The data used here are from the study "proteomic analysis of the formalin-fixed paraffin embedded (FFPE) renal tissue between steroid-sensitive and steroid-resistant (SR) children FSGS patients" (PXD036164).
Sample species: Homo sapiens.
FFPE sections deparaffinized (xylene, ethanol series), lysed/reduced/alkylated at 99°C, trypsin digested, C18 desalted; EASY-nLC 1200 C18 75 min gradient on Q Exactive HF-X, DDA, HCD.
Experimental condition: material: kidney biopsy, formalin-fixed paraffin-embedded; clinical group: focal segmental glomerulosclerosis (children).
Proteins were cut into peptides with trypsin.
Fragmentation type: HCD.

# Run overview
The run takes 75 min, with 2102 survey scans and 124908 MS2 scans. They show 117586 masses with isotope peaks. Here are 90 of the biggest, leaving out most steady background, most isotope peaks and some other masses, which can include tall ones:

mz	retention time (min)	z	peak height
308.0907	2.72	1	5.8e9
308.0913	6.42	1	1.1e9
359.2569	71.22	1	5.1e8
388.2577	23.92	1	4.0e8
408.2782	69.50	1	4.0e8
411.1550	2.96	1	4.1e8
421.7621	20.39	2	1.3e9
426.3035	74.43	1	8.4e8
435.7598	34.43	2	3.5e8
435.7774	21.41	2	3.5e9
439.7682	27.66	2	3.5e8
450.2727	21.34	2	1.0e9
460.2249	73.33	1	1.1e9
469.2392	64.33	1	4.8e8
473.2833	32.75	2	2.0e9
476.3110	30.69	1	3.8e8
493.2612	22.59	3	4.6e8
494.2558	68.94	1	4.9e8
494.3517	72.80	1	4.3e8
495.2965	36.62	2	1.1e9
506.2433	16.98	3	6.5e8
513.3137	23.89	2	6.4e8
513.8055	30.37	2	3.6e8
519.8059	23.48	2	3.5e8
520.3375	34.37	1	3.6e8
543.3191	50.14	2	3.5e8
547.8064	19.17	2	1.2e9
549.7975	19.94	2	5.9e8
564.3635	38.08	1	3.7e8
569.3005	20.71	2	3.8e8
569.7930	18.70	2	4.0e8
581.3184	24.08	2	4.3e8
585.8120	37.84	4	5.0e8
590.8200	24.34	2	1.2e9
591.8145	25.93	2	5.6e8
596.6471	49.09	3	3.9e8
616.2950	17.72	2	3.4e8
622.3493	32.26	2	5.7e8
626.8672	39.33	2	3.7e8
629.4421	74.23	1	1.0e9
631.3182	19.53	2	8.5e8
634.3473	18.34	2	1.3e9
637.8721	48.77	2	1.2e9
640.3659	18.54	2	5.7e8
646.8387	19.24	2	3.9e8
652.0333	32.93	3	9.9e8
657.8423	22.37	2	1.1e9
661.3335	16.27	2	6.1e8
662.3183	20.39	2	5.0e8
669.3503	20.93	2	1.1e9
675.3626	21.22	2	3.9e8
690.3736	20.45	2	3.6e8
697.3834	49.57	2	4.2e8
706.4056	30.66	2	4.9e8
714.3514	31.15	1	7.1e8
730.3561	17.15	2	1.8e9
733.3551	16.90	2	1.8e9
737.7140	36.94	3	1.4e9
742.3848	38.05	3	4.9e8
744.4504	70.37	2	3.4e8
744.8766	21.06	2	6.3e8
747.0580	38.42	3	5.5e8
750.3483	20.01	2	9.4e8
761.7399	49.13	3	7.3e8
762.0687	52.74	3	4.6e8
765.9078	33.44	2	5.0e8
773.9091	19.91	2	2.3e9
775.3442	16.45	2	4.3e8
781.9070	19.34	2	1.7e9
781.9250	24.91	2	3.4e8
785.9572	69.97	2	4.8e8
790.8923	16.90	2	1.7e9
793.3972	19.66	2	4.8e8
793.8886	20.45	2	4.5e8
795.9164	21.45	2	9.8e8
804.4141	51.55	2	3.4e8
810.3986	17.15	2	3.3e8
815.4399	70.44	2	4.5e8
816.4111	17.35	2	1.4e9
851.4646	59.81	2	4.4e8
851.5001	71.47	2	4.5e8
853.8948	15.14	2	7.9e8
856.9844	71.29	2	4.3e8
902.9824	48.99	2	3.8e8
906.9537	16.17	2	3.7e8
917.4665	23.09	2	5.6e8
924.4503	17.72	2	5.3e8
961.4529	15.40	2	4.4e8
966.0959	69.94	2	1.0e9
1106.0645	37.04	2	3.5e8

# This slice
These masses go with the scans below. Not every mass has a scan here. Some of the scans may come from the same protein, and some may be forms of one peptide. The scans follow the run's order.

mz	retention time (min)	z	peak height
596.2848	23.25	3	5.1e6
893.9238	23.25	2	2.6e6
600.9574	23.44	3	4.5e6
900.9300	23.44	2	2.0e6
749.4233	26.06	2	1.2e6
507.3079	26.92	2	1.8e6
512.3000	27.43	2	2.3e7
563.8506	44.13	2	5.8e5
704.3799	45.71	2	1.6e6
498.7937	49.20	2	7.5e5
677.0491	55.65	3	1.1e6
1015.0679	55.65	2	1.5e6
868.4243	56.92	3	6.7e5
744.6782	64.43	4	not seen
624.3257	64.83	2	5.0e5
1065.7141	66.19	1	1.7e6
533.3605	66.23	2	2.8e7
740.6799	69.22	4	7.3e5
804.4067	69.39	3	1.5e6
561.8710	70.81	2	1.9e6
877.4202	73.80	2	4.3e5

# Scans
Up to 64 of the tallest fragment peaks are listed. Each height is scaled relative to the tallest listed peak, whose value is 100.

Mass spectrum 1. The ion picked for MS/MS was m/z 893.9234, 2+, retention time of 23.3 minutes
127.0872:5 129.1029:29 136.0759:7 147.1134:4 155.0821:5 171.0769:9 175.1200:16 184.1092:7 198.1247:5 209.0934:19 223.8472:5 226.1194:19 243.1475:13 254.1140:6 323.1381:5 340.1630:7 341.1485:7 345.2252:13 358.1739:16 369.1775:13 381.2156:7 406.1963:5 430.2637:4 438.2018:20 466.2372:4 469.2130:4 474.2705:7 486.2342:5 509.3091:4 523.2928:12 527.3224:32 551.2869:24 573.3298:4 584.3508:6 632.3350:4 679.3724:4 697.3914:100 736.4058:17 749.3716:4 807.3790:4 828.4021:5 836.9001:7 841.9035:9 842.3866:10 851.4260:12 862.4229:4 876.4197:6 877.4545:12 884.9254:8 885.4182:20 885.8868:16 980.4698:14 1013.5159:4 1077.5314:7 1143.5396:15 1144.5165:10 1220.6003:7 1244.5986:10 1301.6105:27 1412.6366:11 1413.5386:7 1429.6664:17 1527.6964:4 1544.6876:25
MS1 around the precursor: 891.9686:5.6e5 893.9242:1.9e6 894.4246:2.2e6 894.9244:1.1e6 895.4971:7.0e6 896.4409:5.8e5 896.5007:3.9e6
Sequence: NKDQGTYEDYVEGLR
Reliability: very strong
Source protein: Myosin light polypeptide 6 (MYL6, P60660)
Labelled peaks:
136.0759,Imm-Y
175.1200,y1
226.1194,b2-NH3
243.1475,b2
340.1630,b3-H2O
341.1485,b3-NH3
345.2252,y3
358.1739,b3
469.2130,b4-NH3
474.2705,y4
486.2342,b4
573.3298,y5
736.4058,y6
807.3790,b7
836.9001,y14 2+
851.4260,y7
884.9254,prec-H2O 2+
885.4182,prec-NH3 2+
980.4698,y8
1143.5396,y9
1244.5986,y10
1301.6105,y11
1412.6366,y12-NH3
1429.6664,y12
1544.6876,y13

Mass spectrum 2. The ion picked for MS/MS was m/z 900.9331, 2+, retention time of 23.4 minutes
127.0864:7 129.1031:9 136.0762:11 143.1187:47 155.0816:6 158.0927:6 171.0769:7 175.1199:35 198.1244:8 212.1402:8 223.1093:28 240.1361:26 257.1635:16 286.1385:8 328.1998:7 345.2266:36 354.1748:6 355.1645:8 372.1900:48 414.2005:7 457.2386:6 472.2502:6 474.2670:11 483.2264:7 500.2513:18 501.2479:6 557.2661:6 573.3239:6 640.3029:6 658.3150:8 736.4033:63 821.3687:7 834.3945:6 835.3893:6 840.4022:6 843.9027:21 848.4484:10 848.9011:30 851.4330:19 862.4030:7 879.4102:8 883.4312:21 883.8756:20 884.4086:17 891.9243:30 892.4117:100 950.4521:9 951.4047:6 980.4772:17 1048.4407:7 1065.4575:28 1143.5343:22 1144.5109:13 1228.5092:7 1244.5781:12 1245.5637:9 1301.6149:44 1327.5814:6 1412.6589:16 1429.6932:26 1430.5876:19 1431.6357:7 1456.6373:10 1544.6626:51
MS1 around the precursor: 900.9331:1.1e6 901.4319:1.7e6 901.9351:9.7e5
Against scan 1, this peptide measures about 14.02 Da heavier. Shared peaks include scan 1's y6, y7, y8, y9, y10, y11, y12 and y13. Moved by the same mass, divided by the ion's charge: scan 1's b2 to 257.1635, b3 to 372.1900, b4 to 500.2513, y14 2+ to 843.9027.
Sequence: NK[+14.0157]DQGTYEDYVEGLR
Reliability: strong
Source protein: Myosin light polypeptide 6 (MYL6, P60660)
Labelled peaks:
136.0762,Imm-Y
158.0927,y1-NH3
175.1199,y1
240.1361,b2-NH3
257.1635,b2
328.1998,y3-NH3
345.2266,y3
354.1748,b3-H2O
355.1645,b3-NH3
372.1900,b3
457.2386,y4-NH3
472.2502,a4
474.2670,y4
483.2264,b4-NH3
500.2513,b4
557.2661,b5
640.3029,b6-H2O
658.3150,b6
736.4033,y6
821.3687,b7
834.3945,y7-NH3
835.3893,y14-NH3 2+
843.9027,y14 2+
851.4330,y7
891.9243,prec-H2O 2+
892.4117,prec-NH3 2+
980.4772,y8
1048.4407,b9-NH3
1065.4575,b9
1143.5343,y9
1228.5092,b10
1244.5781,y10
1301.6149,y11
1327.5814,b11
1412.6589,y12-NH3
1429.6932,y12
1456.6373,b12
1544.6626,y13

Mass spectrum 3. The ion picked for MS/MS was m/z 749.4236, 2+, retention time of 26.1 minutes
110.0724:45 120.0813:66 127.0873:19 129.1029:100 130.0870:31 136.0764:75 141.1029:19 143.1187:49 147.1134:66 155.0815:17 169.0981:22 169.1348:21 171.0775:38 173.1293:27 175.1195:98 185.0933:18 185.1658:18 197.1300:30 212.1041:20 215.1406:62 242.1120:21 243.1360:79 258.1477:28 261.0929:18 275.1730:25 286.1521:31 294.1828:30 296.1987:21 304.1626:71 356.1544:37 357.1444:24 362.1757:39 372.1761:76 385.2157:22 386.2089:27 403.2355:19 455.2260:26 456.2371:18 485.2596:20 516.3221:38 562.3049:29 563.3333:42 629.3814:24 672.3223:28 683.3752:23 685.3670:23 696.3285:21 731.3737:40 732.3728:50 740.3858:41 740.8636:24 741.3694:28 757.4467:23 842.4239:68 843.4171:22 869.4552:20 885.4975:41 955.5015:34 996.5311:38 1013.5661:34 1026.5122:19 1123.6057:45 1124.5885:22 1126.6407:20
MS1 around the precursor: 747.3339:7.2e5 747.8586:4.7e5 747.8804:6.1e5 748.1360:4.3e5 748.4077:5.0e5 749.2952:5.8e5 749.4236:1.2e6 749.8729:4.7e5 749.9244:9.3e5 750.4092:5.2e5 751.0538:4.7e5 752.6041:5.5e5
Sequence: LEEIQQQILQQK
Reliability: very strong
Source protein: Nesprin-2 (SYNE2, Q8WXH0)
Labelled peaks:
129.1029,y1-H2O
130.0870,y1-NH3
147.1134,y1
215.1406,a2
243.1360,b2
258.1477,y2-NH3
275.1730,y2
372.1761,b3
385.2157,y3-H2O
386.2089,y3-NH3
403.2355,y3
485.2596,b4
516.3221,y4
741.3694,b6
757.4467,y6
996.5311,y8-NH3
1013.5661,y8
1126.6407,y9

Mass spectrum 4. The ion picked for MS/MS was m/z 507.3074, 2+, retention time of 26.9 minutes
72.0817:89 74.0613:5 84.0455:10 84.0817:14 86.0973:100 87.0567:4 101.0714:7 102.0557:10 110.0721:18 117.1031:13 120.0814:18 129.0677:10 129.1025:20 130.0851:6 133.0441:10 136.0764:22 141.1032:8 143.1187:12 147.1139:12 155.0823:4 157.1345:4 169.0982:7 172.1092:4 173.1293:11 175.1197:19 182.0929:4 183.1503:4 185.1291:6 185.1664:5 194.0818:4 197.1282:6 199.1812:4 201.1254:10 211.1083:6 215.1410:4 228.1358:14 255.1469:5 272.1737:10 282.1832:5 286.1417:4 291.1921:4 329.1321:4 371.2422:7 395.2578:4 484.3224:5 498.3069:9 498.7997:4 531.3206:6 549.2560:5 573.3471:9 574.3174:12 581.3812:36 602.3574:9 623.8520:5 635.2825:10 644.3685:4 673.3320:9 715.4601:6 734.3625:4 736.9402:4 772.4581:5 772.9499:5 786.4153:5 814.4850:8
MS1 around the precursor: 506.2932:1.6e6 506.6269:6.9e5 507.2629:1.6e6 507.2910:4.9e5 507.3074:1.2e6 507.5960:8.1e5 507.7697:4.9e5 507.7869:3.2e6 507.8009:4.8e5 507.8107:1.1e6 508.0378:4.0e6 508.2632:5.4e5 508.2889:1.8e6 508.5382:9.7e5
Sequence: QAVLAELAAK
Reliability: strong
Source protein: Alanine aminotransferase 1 (GPT, P24298)
Labelled peaks:
72.0817,Imm-V
84.0455,Imm-E-H2O
84.0817,Imm-K-NH3
86.0973,Imm-L/I
101.0714,a1
102.0557,Imm-E
129.1025,y1-H2O
130.0851,y1-NH3
147.1139,y1
172.1092,a2
182.0929,b2-H2O
201.1254,y2-NH3
498.3069,prec-H2O 2+
498.7997,prec-NH3 2+
531.3206,y5
602.3574,y6

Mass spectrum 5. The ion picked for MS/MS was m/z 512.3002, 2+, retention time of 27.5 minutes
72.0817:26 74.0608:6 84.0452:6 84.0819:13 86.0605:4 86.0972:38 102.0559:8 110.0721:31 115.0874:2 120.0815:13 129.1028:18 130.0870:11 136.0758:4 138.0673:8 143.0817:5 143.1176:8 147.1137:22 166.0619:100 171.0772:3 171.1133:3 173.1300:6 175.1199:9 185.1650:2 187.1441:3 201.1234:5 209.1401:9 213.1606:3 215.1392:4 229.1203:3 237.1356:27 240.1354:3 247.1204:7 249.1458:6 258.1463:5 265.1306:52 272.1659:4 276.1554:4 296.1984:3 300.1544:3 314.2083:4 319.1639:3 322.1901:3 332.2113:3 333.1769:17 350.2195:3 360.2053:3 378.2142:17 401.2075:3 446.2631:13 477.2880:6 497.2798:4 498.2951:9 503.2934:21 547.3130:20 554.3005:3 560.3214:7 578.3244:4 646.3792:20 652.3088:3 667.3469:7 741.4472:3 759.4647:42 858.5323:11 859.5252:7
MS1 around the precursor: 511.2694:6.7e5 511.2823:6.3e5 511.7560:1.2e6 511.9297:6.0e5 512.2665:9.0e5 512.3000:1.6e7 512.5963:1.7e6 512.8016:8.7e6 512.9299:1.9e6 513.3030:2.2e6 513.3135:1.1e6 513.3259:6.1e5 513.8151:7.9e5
Sequence: [+27.9949]-HVLVTLGEK
Reliability: strong
Source protein: Myosin light polypeptide 6 (MYL6, P60660)
Labelled peaks:
72.0817,Imm-V
74.0608,Imm-T
84.0452,Imm-E-H2O
84.0819,Imm-K-NH3
86.0972,Imm-L/I
102.0559,Imm-E
110.0721,Imm-H
129.1028,y1-H2O
130.0870,y1-NH3
138.0673,a1
143.1176,int. LG-CO
147.1137,y1
166.0619,b1
171.1133,int. LG
173.1300,int. VT-CO
185.1650,int. VL-CO
187.1441,int. TL-CO
201.1234,int. VT
213.1606,int. VL
215.1392,int. TL
237.1356,a2
247.1204,b2-H2O
258.1463,y2-H2O
265.1306,b2
276.1554,y2
296.1984,int. LVT-H2O
300.1544,int. LGE
314.2083,int. LVT
333.1769,y3
350.2195,a3
360.2053,b3-H2O
378.2142,b3
401.2075,int. TLGE
446.2631,y4
477.2880,b4
503.2934,prec-H2O 2+
547.3130,y5
560.3214,b5-H2O
646.3792,y6
741.4472,y7-H2O
759.4647,y7
858.5323,y8

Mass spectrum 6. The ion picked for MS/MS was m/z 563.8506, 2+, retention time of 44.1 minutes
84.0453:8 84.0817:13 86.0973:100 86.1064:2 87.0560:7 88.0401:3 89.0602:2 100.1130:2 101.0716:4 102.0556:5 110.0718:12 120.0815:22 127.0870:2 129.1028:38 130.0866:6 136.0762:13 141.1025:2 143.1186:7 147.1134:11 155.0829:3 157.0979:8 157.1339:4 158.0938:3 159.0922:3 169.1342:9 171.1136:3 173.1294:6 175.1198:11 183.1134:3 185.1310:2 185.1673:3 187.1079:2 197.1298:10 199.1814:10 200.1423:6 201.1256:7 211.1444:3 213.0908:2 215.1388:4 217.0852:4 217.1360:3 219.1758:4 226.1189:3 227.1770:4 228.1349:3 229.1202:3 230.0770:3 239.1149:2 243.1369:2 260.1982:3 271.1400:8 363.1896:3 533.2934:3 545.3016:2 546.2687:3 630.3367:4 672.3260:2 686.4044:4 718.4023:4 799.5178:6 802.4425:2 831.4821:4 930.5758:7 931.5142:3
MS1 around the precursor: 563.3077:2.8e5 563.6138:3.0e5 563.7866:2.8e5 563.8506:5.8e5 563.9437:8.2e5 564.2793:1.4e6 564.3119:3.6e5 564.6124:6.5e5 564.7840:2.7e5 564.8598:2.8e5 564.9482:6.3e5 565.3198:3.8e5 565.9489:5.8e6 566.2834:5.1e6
Sequence: no peptide assigned

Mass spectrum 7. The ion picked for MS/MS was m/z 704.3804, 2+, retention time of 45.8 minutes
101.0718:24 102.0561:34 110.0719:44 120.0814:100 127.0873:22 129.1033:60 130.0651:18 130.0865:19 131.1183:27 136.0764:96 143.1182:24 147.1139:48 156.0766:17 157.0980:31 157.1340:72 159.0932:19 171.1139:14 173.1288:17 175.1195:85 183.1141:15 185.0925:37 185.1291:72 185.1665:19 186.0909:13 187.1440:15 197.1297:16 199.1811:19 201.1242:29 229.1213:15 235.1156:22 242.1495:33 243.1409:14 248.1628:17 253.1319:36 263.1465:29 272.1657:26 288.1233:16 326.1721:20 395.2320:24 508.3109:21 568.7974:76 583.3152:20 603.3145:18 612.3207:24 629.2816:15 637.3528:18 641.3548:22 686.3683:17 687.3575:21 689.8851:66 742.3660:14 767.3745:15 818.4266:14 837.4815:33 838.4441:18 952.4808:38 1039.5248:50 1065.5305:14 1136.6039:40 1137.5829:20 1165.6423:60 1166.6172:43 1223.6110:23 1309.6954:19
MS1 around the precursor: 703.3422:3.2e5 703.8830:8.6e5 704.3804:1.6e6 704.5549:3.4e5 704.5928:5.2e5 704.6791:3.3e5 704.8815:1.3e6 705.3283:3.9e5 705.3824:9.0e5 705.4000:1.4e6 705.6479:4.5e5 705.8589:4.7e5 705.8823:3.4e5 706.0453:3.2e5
Sequence: ALSPSDSLEIFTK
Reliability: very strong
Source protein: Nesprin-2 (SYNE2, Q8WXH0)
Labelled peaks:
102.0561,Imm-E
120.0814,Imm-F
129.1033,y1-H2O
130.0865,y1-NH3
147.1139,y1
157.1340,a2
185.1291,b2
248.1628,y2
272.1657,b3
395.2320,y3
508.3109,y4
568.7974,y10 2+
603.3145,y11-H2O 2+
612.3207,y11 2+
629.2816,int. PSDSLE
637.3528,y5
837.4815,y7
952.4808,y8
1039.5248,y9
1136.6039,y10
1223.6110,y11

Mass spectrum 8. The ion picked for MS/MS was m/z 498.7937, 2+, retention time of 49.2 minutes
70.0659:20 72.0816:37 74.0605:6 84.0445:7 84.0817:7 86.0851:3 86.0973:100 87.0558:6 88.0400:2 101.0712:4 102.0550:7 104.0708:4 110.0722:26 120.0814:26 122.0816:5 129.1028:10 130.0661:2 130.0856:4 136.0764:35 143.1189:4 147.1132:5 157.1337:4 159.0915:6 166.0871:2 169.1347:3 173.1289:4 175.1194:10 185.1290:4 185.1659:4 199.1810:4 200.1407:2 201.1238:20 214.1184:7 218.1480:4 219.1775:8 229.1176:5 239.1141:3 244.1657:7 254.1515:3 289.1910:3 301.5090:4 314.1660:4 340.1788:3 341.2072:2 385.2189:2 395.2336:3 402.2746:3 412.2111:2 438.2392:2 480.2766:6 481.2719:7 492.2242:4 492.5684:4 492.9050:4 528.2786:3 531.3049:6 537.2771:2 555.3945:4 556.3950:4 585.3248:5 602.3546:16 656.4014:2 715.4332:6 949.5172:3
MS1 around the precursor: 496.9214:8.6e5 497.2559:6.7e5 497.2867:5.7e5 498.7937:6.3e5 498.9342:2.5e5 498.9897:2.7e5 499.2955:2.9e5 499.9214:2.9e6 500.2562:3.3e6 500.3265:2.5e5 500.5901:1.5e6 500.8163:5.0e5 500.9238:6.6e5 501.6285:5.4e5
Sequence: [-17.0265]-QAVLAELAAK
Reliability: very strong
Source protein: Alanine aminotransferase 1 (GPT, P24298)
Labelled peaks:
72.0816,Imm-V
84.0445,a1
84.0817,Imm-K-NH3
86.0973,Imm-L/I
101.0712,Imm-Q
102.0550,Imm-E
129.1028,y1-H2O
130.0856,y1-NH3
147.1132,y1
157.1337,int. LA-CO
185.1290,int. LA
200.1407,y2-H2O
201.1238,y2-NH3
218.1480,y2
254.1515,a3
289.1910,y3
395.2336,b4
402.2746,y4
531.3049,y5
585.3248,y6-NH3
602.3546,y6
715.4332,y7

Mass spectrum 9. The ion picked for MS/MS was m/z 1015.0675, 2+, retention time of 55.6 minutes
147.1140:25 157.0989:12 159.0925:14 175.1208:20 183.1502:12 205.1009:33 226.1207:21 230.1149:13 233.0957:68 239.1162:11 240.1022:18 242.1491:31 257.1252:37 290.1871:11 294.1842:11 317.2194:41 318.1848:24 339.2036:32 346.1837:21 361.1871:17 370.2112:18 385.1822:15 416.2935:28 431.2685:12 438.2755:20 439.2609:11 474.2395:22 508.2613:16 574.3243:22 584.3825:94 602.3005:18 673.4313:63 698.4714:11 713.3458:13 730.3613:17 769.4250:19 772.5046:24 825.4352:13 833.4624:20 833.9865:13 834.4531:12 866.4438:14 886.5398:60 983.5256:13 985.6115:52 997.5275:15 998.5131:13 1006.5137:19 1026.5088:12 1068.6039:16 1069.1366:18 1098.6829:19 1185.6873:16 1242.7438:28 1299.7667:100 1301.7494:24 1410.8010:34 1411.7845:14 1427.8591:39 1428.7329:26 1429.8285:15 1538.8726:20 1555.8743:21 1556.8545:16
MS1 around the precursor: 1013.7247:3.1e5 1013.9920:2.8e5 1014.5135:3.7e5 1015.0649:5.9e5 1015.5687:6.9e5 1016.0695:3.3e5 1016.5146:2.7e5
Sequence: TMIQQQGGSIVNVGSIVGLK
Reliability: very strong
Source protein: 3-oxoacyl-[acyl-carrier-protein] reductase (CBR4, Q8N4T8)
Labelled peaks:
147.1140,y1
157.0989,int. VG
205.1009,a2
233.0957,b2
242.1491,int. IQ
257.1252,int. QQ
317.2194,y3
318.1848,a3
346.1837,b3
370.2112,int. IQQ
385.1822,int. QQQ
416.2935,y4
474.2395,b4
602.3005,b5
673.4313,y7
713.3458,b6-NH3
730.3613,b6
772.5046,y8
833.4624,y17-H2O 2+
886.5398,y9
985.6115,y10
1026.5088,b10-H2O
1098.6829,y11
1242.7438,y13
1299.7667,y14
1410.8010,y15-NH3
1538.8726,y16-NH3
1555.8743,y16

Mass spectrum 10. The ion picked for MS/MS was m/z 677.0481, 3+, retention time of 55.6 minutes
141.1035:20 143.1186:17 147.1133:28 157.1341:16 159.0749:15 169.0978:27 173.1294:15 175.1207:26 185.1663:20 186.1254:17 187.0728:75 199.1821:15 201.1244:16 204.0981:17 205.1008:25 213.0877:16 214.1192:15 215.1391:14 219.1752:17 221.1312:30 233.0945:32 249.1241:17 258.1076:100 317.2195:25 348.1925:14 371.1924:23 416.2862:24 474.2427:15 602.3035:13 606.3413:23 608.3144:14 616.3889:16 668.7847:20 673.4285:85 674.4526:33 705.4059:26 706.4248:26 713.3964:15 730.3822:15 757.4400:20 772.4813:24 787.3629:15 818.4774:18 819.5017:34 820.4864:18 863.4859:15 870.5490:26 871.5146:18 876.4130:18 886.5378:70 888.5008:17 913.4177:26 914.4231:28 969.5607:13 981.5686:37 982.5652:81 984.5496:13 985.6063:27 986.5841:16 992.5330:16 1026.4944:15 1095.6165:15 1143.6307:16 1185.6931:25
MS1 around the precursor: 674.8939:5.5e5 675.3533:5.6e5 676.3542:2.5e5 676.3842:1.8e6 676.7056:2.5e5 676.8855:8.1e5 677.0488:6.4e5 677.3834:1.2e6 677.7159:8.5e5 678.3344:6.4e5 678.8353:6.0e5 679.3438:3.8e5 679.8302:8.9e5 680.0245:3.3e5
Same neutral mass as scan 9, in a different charge state and at about the same time. The peaks in common include that scan's b4, b5, y1, y3, y4, y7, y9 and y10.
Sequence: TMIQQQGGSIVNVGSIVGLK
Reliability: very strong
Source protein: 3-oxoacyl-[acyl-carrier-protein] reductase (CBR4, Q8N4T8)
Labelled peaks:
147.1133,y1
205.1008,a2
233.0945,b2
317.2195,y3
416.2862,y4
474.2427,b4
602.3035,b5
673.4285,y7
705.4059,y15-H2O 2+
772.4813,y8
787.3629,b7
886.5378,y9
913.4177,b9-H2O
914.4231,b9-H2O isotope
985.6063,y10
1026.4944,b10-H2O

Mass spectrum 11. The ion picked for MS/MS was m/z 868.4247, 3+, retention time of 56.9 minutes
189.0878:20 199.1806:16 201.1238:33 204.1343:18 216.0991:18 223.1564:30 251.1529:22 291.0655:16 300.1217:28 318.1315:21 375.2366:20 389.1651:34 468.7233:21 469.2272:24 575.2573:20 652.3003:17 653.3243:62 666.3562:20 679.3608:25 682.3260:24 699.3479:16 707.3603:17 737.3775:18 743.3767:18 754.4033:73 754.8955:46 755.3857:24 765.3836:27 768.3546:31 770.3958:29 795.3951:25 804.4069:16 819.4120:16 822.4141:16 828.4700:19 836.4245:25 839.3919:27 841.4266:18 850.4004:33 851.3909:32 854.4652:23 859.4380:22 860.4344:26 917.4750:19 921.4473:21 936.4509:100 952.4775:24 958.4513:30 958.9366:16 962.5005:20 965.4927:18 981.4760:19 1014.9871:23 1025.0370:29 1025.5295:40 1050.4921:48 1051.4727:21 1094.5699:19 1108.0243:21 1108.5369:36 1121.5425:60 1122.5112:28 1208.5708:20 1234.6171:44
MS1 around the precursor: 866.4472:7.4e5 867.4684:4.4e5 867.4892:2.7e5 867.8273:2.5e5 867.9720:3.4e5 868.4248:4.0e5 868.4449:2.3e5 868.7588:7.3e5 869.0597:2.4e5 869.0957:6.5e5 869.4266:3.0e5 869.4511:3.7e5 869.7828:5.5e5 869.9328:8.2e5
Sequence: STEAWIENTSHLLANPADYDSLR
Reliability: very strong
Source protein: Nesprin-2 (SYNE2, Q8WXH0)
Labelled peaks:
189.0878,b2
300.1217,b3-H2O
318.1315,b3
375.2366,y3
389.1651,b4
468.7233,y8 2+
469.2272,y8 2+ isotope
575.2573,b5
653.3243,y5
768.3546,y6
839.3919,y7
936.4509,y8
958.4513,y17 2+
1014.9871,y18 2+
1050.4921,y9
1108.0243,y19 2+
1121.5425,y10
1234.6171,y11

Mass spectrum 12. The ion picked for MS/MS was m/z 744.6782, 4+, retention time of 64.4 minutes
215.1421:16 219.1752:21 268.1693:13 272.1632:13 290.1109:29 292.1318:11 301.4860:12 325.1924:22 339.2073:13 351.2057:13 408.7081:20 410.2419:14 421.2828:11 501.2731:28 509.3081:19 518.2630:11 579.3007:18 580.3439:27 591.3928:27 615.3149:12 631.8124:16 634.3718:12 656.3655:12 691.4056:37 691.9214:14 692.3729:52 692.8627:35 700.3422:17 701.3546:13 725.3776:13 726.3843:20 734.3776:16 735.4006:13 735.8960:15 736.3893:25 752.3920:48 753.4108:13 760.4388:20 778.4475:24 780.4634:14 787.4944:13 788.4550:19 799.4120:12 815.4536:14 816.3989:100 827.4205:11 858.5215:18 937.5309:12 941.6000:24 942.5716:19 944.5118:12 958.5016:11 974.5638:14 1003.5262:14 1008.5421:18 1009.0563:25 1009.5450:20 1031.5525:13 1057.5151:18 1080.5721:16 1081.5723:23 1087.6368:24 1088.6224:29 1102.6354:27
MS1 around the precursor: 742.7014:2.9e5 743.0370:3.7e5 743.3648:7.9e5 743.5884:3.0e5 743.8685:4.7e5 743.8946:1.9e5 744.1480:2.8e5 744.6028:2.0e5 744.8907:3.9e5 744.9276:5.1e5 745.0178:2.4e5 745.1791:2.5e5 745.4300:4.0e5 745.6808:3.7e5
Sequence: APAVAVAPTPVQPPIIVAPVATVPAM[+15.9949]PQEK
Reliability: strong
Source protein: Ribosome-binding protein 1 (RRBP1, Q9P2E9)
Labelled peaks:
268.1693,int. PAV
272.1632,int. VAT
339.2073,b4
410.2419,b5
421.2828,int. PPII
501.2731,y4
509.3081,b6
580.3439,b7
591.3928,int. PPIIVA
752.3920,y7-CH4SO
760.4388,b9-H2O
778.4475,b9
816.3989,y7
937.5309,y18 2+
974.5638,b11
1102.6354,b12

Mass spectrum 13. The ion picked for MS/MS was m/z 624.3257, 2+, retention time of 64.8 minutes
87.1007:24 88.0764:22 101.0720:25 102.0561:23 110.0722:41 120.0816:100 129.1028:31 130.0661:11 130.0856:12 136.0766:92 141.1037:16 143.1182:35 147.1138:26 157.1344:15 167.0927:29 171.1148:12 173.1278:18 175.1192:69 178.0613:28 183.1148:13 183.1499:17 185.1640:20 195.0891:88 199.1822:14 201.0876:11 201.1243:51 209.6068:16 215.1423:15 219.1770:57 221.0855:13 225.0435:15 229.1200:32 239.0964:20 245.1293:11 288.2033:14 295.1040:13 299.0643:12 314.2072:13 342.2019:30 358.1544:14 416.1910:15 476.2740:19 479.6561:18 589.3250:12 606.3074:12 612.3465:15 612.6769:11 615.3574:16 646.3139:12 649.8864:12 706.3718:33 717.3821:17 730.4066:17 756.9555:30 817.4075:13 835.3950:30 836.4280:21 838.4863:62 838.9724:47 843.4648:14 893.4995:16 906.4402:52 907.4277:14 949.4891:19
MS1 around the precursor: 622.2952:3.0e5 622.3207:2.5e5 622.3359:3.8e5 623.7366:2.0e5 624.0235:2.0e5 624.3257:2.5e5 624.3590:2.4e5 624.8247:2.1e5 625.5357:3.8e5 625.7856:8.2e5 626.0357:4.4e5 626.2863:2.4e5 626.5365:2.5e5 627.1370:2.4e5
Sequence: [+27.9949]-SILAETEGMLR
Reliability: weak
Source protein: Ribosome-binding protein 1 (RRBP1, Q9P2E9), if the peptide is right
Labelled peaks:
102.0561,Imm-E
175.1192,y1
201.1243,a2
229.1200,b2
288.2033,y2
314.2072,a3
342.2019,b3
476.2740,y4
835.3950,y7
906.4402,y8

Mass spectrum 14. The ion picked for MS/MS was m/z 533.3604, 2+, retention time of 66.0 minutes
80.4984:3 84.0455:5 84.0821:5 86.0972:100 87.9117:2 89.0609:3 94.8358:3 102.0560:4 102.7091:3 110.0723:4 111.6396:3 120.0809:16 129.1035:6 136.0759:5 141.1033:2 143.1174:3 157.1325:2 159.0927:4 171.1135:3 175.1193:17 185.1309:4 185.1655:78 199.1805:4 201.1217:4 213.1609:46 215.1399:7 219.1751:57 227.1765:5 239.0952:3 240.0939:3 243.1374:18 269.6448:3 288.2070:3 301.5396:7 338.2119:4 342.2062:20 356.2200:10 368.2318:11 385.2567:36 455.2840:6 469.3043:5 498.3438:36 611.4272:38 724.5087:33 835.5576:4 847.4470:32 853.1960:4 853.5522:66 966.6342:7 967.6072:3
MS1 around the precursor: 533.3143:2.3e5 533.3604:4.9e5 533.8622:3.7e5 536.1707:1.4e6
Sequence: VLELLLPIR
Reliability: very strong
Source protein: Tetratricopeptide repeat protein 38 (TTC38, Q5R3I4)
Labelled peaks:
84.0455,Imm-E-H2O
86.0972,Imm-L/I
102.0560,Imm-E
175.1193,y1
185.1655,a2
199.1805,int. LL-CO
213.1609,b2
227.1765,int. LL
288.2070,y2
342.2062,b3
356.2200,int. LEL
368.2318,y3-NH3
385.2567,y3
455.2840,b4
469.3043,int. LELL
498.3438,y4
611.4272,y5
724.5087,y6
853.5522,y7
966.6342,y8

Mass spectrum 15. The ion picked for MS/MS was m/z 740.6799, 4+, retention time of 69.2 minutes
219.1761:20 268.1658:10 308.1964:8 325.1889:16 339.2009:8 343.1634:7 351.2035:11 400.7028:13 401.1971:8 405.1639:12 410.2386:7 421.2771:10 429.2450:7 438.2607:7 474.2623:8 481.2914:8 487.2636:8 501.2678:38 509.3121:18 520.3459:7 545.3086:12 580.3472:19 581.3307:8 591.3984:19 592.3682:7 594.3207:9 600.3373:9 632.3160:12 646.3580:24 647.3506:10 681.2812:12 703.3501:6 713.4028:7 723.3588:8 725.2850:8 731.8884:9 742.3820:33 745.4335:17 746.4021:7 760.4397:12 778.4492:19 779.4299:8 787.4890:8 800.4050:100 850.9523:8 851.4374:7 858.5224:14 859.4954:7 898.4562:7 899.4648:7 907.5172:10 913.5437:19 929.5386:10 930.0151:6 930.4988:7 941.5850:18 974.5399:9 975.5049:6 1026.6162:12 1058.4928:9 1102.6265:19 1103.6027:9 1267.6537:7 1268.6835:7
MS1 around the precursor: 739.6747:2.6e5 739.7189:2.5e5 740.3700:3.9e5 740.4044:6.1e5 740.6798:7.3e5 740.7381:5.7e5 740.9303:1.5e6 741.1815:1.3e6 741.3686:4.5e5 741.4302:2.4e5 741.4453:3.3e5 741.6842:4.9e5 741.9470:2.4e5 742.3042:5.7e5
Relative to scan 12, the neutral mass is about 15.99 Da lighter. The peaks in common include scan 12's b4, b5, b6, b7, b9, b12 and y4. Shifted by that mass, divided by the ion's charge: that scan's y7 to 800.4050, y18 2+ to 929.5386.
Sequence: APAVAVAPTPVQPPIIVAPVATVPAMPQEK
Reliability: strong
Source protein: Ribosome-binding protein 1 (RRBP1, Q9P2E9)
Labelled peaks:
268.1658,int. PAV
308.1964,int. PPI
325.1889,int. PVQ
339.2009,b4
400.7028,y7 2+
410.2386,b5
501.2678,y4
509.3121,b6
580.3472,b7
632.3160,y5
703.3501,y6
760.4397,b9-H2O
778.4492,b9
800.4050,y7
899.4648,y8
929.5386,y18 2+
1102.6265,b12
1267.6537,y12

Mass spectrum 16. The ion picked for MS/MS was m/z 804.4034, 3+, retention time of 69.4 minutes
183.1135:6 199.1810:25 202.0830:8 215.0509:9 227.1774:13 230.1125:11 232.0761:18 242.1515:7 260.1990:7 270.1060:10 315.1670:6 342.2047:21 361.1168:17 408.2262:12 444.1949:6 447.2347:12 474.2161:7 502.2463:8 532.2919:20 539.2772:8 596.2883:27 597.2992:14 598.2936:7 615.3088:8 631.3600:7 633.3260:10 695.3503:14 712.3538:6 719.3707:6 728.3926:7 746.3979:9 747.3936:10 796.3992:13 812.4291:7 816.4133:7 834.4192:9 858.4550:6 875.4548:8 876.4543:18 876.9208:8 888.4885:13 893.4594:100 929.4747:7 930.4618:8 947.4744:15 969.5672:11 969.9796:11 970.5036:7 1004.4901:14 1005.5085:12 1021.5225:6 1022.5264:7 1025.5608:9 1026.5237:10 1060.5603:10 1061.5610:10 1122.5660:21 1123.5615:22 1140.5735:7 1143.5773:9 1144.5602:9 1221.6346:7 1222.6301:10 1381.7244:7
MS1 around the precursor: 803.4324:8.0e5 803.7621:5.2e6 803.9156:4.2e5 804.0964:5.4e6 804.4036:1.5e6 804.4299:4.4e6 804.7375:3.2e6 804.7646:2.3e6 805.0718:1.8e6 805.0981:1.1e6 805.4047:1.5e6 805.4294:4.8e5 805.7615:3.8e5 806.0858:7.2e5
Sequence: AC[+57.0215]ELWEQILQDHPTDMLALK
Reliability: strong
Source protein: Tetratricopeptide repeat protein 38 (TTC38, Q5R3I4)
Labelled peaks:
232.0761,b2
260.1990,y2
361.1168,b3
876.4543,y15 2+
888.4885,y8
1025.5608,y9
1122.5660,y10-H2O
1123.5615,y10-NH3
1140.5735,y10
1381.7244,y12
Another precursor seems to contribute: LLDFGSLSNLQVTQPTVGMNFK [z=3] - b2 227.1774, b3 342.2047, y3 408.2262, y5 596.2883, b6 633.3260, y8 893.4594, y9 1021.5225, y11 1221.6346

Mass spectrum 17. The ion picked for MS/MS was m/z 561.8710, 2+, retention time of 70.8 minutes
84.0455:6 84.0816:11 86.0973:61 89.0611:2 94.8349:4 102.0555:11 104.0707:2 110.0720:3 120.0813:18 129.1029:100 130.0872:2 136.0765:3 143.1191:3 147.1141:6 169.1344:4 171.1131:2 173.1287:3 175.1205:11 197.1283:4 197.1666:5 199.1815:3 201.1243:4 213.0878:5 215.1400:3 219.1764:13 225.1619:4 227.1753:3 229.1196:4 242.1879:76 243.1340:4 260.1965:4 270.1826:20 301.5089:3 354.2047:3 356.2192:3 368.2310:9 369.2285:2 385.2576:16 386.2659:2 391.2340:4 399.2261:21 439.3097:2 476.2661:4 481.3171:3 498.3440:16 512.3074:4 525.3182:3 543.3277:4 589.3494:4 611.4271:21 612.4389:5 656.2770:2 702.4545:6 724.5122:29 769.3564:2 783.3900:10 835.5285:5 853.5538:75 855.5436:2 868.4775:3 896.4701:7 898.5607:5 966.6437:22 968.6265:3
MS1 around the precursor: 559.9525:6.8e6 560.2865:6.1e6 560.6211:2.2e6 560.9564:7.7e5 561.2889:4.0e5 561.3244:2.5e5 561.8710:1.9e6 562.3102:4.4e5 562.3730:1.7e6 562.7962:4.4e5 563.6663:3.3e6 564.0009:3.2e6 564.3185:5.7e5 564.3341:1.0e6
Against scan 14, the neutral mass is about 57.02 Da heavier. Shared peaks include that scan's y1, y3, y4, y5, y6, y7 and y8. Moved by the same mass: scan 14's b2 to 270.1826, b3 to 399.2261, b4 to 512.3074.
Sequence: [+57.0215]-VLELLLPIR
Reliability: strong
Source protein: Tetratricopeptide repeat protein 38 (TTC38, Q5R3I4)
Labelled peaks:
84.0455,Imm-E-H2O
86.0973,Imm-L/I
102.0555,Imm-E
129.1029,a1
175.1205,y1
199.1815,int. LL-CO
215.1400,int. LE-CO
227.1753,int. LL
242.1879,a2
243.1340,int. LE
270.1826,b2
356.2192,int. LEL
368.2310,y3-NH3
385.2576,y3
399.2261,b3
481.3171,y4-NH3
498.3440,y4
512.3074,b4
611.4271,y5
724.5122,y6
835.5285,b7
853.5538,y7
966.6437,y8

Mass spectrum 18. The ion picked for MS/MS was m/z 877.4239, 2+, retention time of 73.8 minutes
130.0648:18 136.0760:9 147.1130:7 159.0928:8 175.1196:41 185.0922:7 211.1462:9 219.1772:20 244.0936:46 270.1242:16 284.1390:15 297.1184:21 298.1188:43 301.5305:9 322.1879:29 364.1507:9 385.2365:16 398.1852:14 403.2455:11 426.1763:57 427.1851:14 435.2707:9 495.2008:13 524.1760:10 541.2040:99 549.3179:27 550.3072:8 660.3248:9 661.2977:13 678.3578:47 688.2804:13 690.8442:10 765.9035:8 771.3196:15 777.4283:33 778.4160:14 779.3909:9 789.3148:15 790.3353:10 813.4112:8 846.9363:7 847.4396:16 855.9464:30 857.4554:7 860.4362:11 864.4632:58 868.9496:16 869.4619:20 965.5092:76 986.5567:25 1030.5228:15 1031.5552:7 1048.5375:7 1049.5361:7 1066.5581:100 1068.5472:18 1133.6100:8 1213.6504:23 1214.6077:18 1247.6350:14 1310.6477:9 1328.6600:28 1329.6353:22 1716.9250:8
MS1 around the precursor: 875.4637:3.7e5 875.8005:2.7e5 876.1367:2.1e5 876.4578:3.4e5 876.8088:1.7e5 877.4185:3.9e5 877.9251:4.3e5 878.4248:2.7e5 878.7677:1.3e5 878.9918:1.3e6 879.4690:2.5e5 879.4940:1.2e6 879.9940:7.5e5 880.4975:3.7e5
Sequence: [-17.0265]-QWQDFTTSVENLFR
Reliability: very strong
Source protein: Nesprin-2 (SYNE2, Q8WXH0)
Labelled peaks:
159.0928,Imm-W
175.1196,y1
244.0936,int. QD
270.1242,a2
298.1188,b2
322.1879,y2
364.1507,int. DFT
398.1852,a3
426.1763,b3
435.2707,y3
524.1760,b4-NH3
541.2040,b4
549.3179,y4
678.3578,y5
688.2804,b5
771.3196,b6-H2O
777.4283,y6
789.3148,b6
847.4396,y7-NH3
864.4632,y7
965.5092,y8
1048.5375,y9-H2O
1049.5361,y9-NH3
1066.5581,y9
1310.6477,y11-H2O
1328.6600,y11

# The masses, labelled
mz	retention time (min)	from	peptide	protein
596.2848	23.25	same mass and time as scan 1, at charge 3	NKDQGTYEDYVEGLR	MYL6
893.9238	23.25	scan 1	NKDQGTYEDYVEGLR	MYL6
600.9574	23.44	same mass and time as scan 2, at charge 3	NK[+14.0157]DQGTYEDYVEGLR	MYL6
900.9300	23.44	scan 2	NK[+14.0157]DQGTYEDYVEGLR	MYL6
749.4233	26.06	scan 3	LEEIQQQILQQK	SYNE2
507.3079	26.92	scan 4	QAVLAELAAK	GPT
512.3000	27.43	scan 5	[+27.9949]-HVLVTLGEK	MYL6
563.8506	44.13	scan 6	unlabelled	-
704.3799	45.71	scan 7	ALSPSDSLEIFTK	SYNE2
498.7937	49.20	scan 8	[-17.0265]-QAVLAELAAK	GPT
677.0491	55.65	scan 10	TMIQQQGGSIVNVGSIVGLK	CBR4
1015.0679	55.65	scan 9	TMIQQQGGSIVNVGSIVGLK	CBR4
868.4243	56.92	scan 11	STEAWIENTSHLLANPADYDSLR	SYNE2
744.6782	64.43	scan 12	APAVAVAPTPVQPPIIVAPVATVPAM[+15.9949]PQEK	RRBP1
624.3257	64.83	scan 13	[+27.9949]-SILAETEGMLR (uncertain)	RRBP1, if the peptide is right
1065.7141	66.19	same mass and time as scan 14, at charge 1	VLELLLPIR	TTC38
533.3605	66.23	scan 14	VLELLLPIR	TTC38
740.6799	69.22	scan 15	APAVAVAPTPVQPPIIVAPVATVPAMPQEK	RRBP1
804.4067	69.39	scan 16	AC[+57.0215]ELWEQILQDHPTDMLALK	TTC38
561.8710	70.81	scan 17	[+57.0215]-VLELLLPIR	TTC38
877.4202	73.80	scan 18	[-17.0265]-QWQDFTTSVENLFR	SYNE2

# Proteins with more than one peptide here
- Scans 1, 2 and 5: 2 peptides of Myosin light polypeptide 6 (MYL6, P60660). These scans cover residues 80-94 and 111-119 of its 151 residues.
- Scans 3, 7, 11 and 18: 4 peptides of Nesprin-2 (SYNE2, Q8WXH0). These scans cover residues 1770-1794, 3796-3818 and 5701-5714 of its 6885 residues.
- Scans 14, 16 and 17: 2 peptides of Tetratricopeptide repeat protein 38 (TTC38, Q5R3I4). These scans cover residues 127-146 and 394-402 of its 469 residues.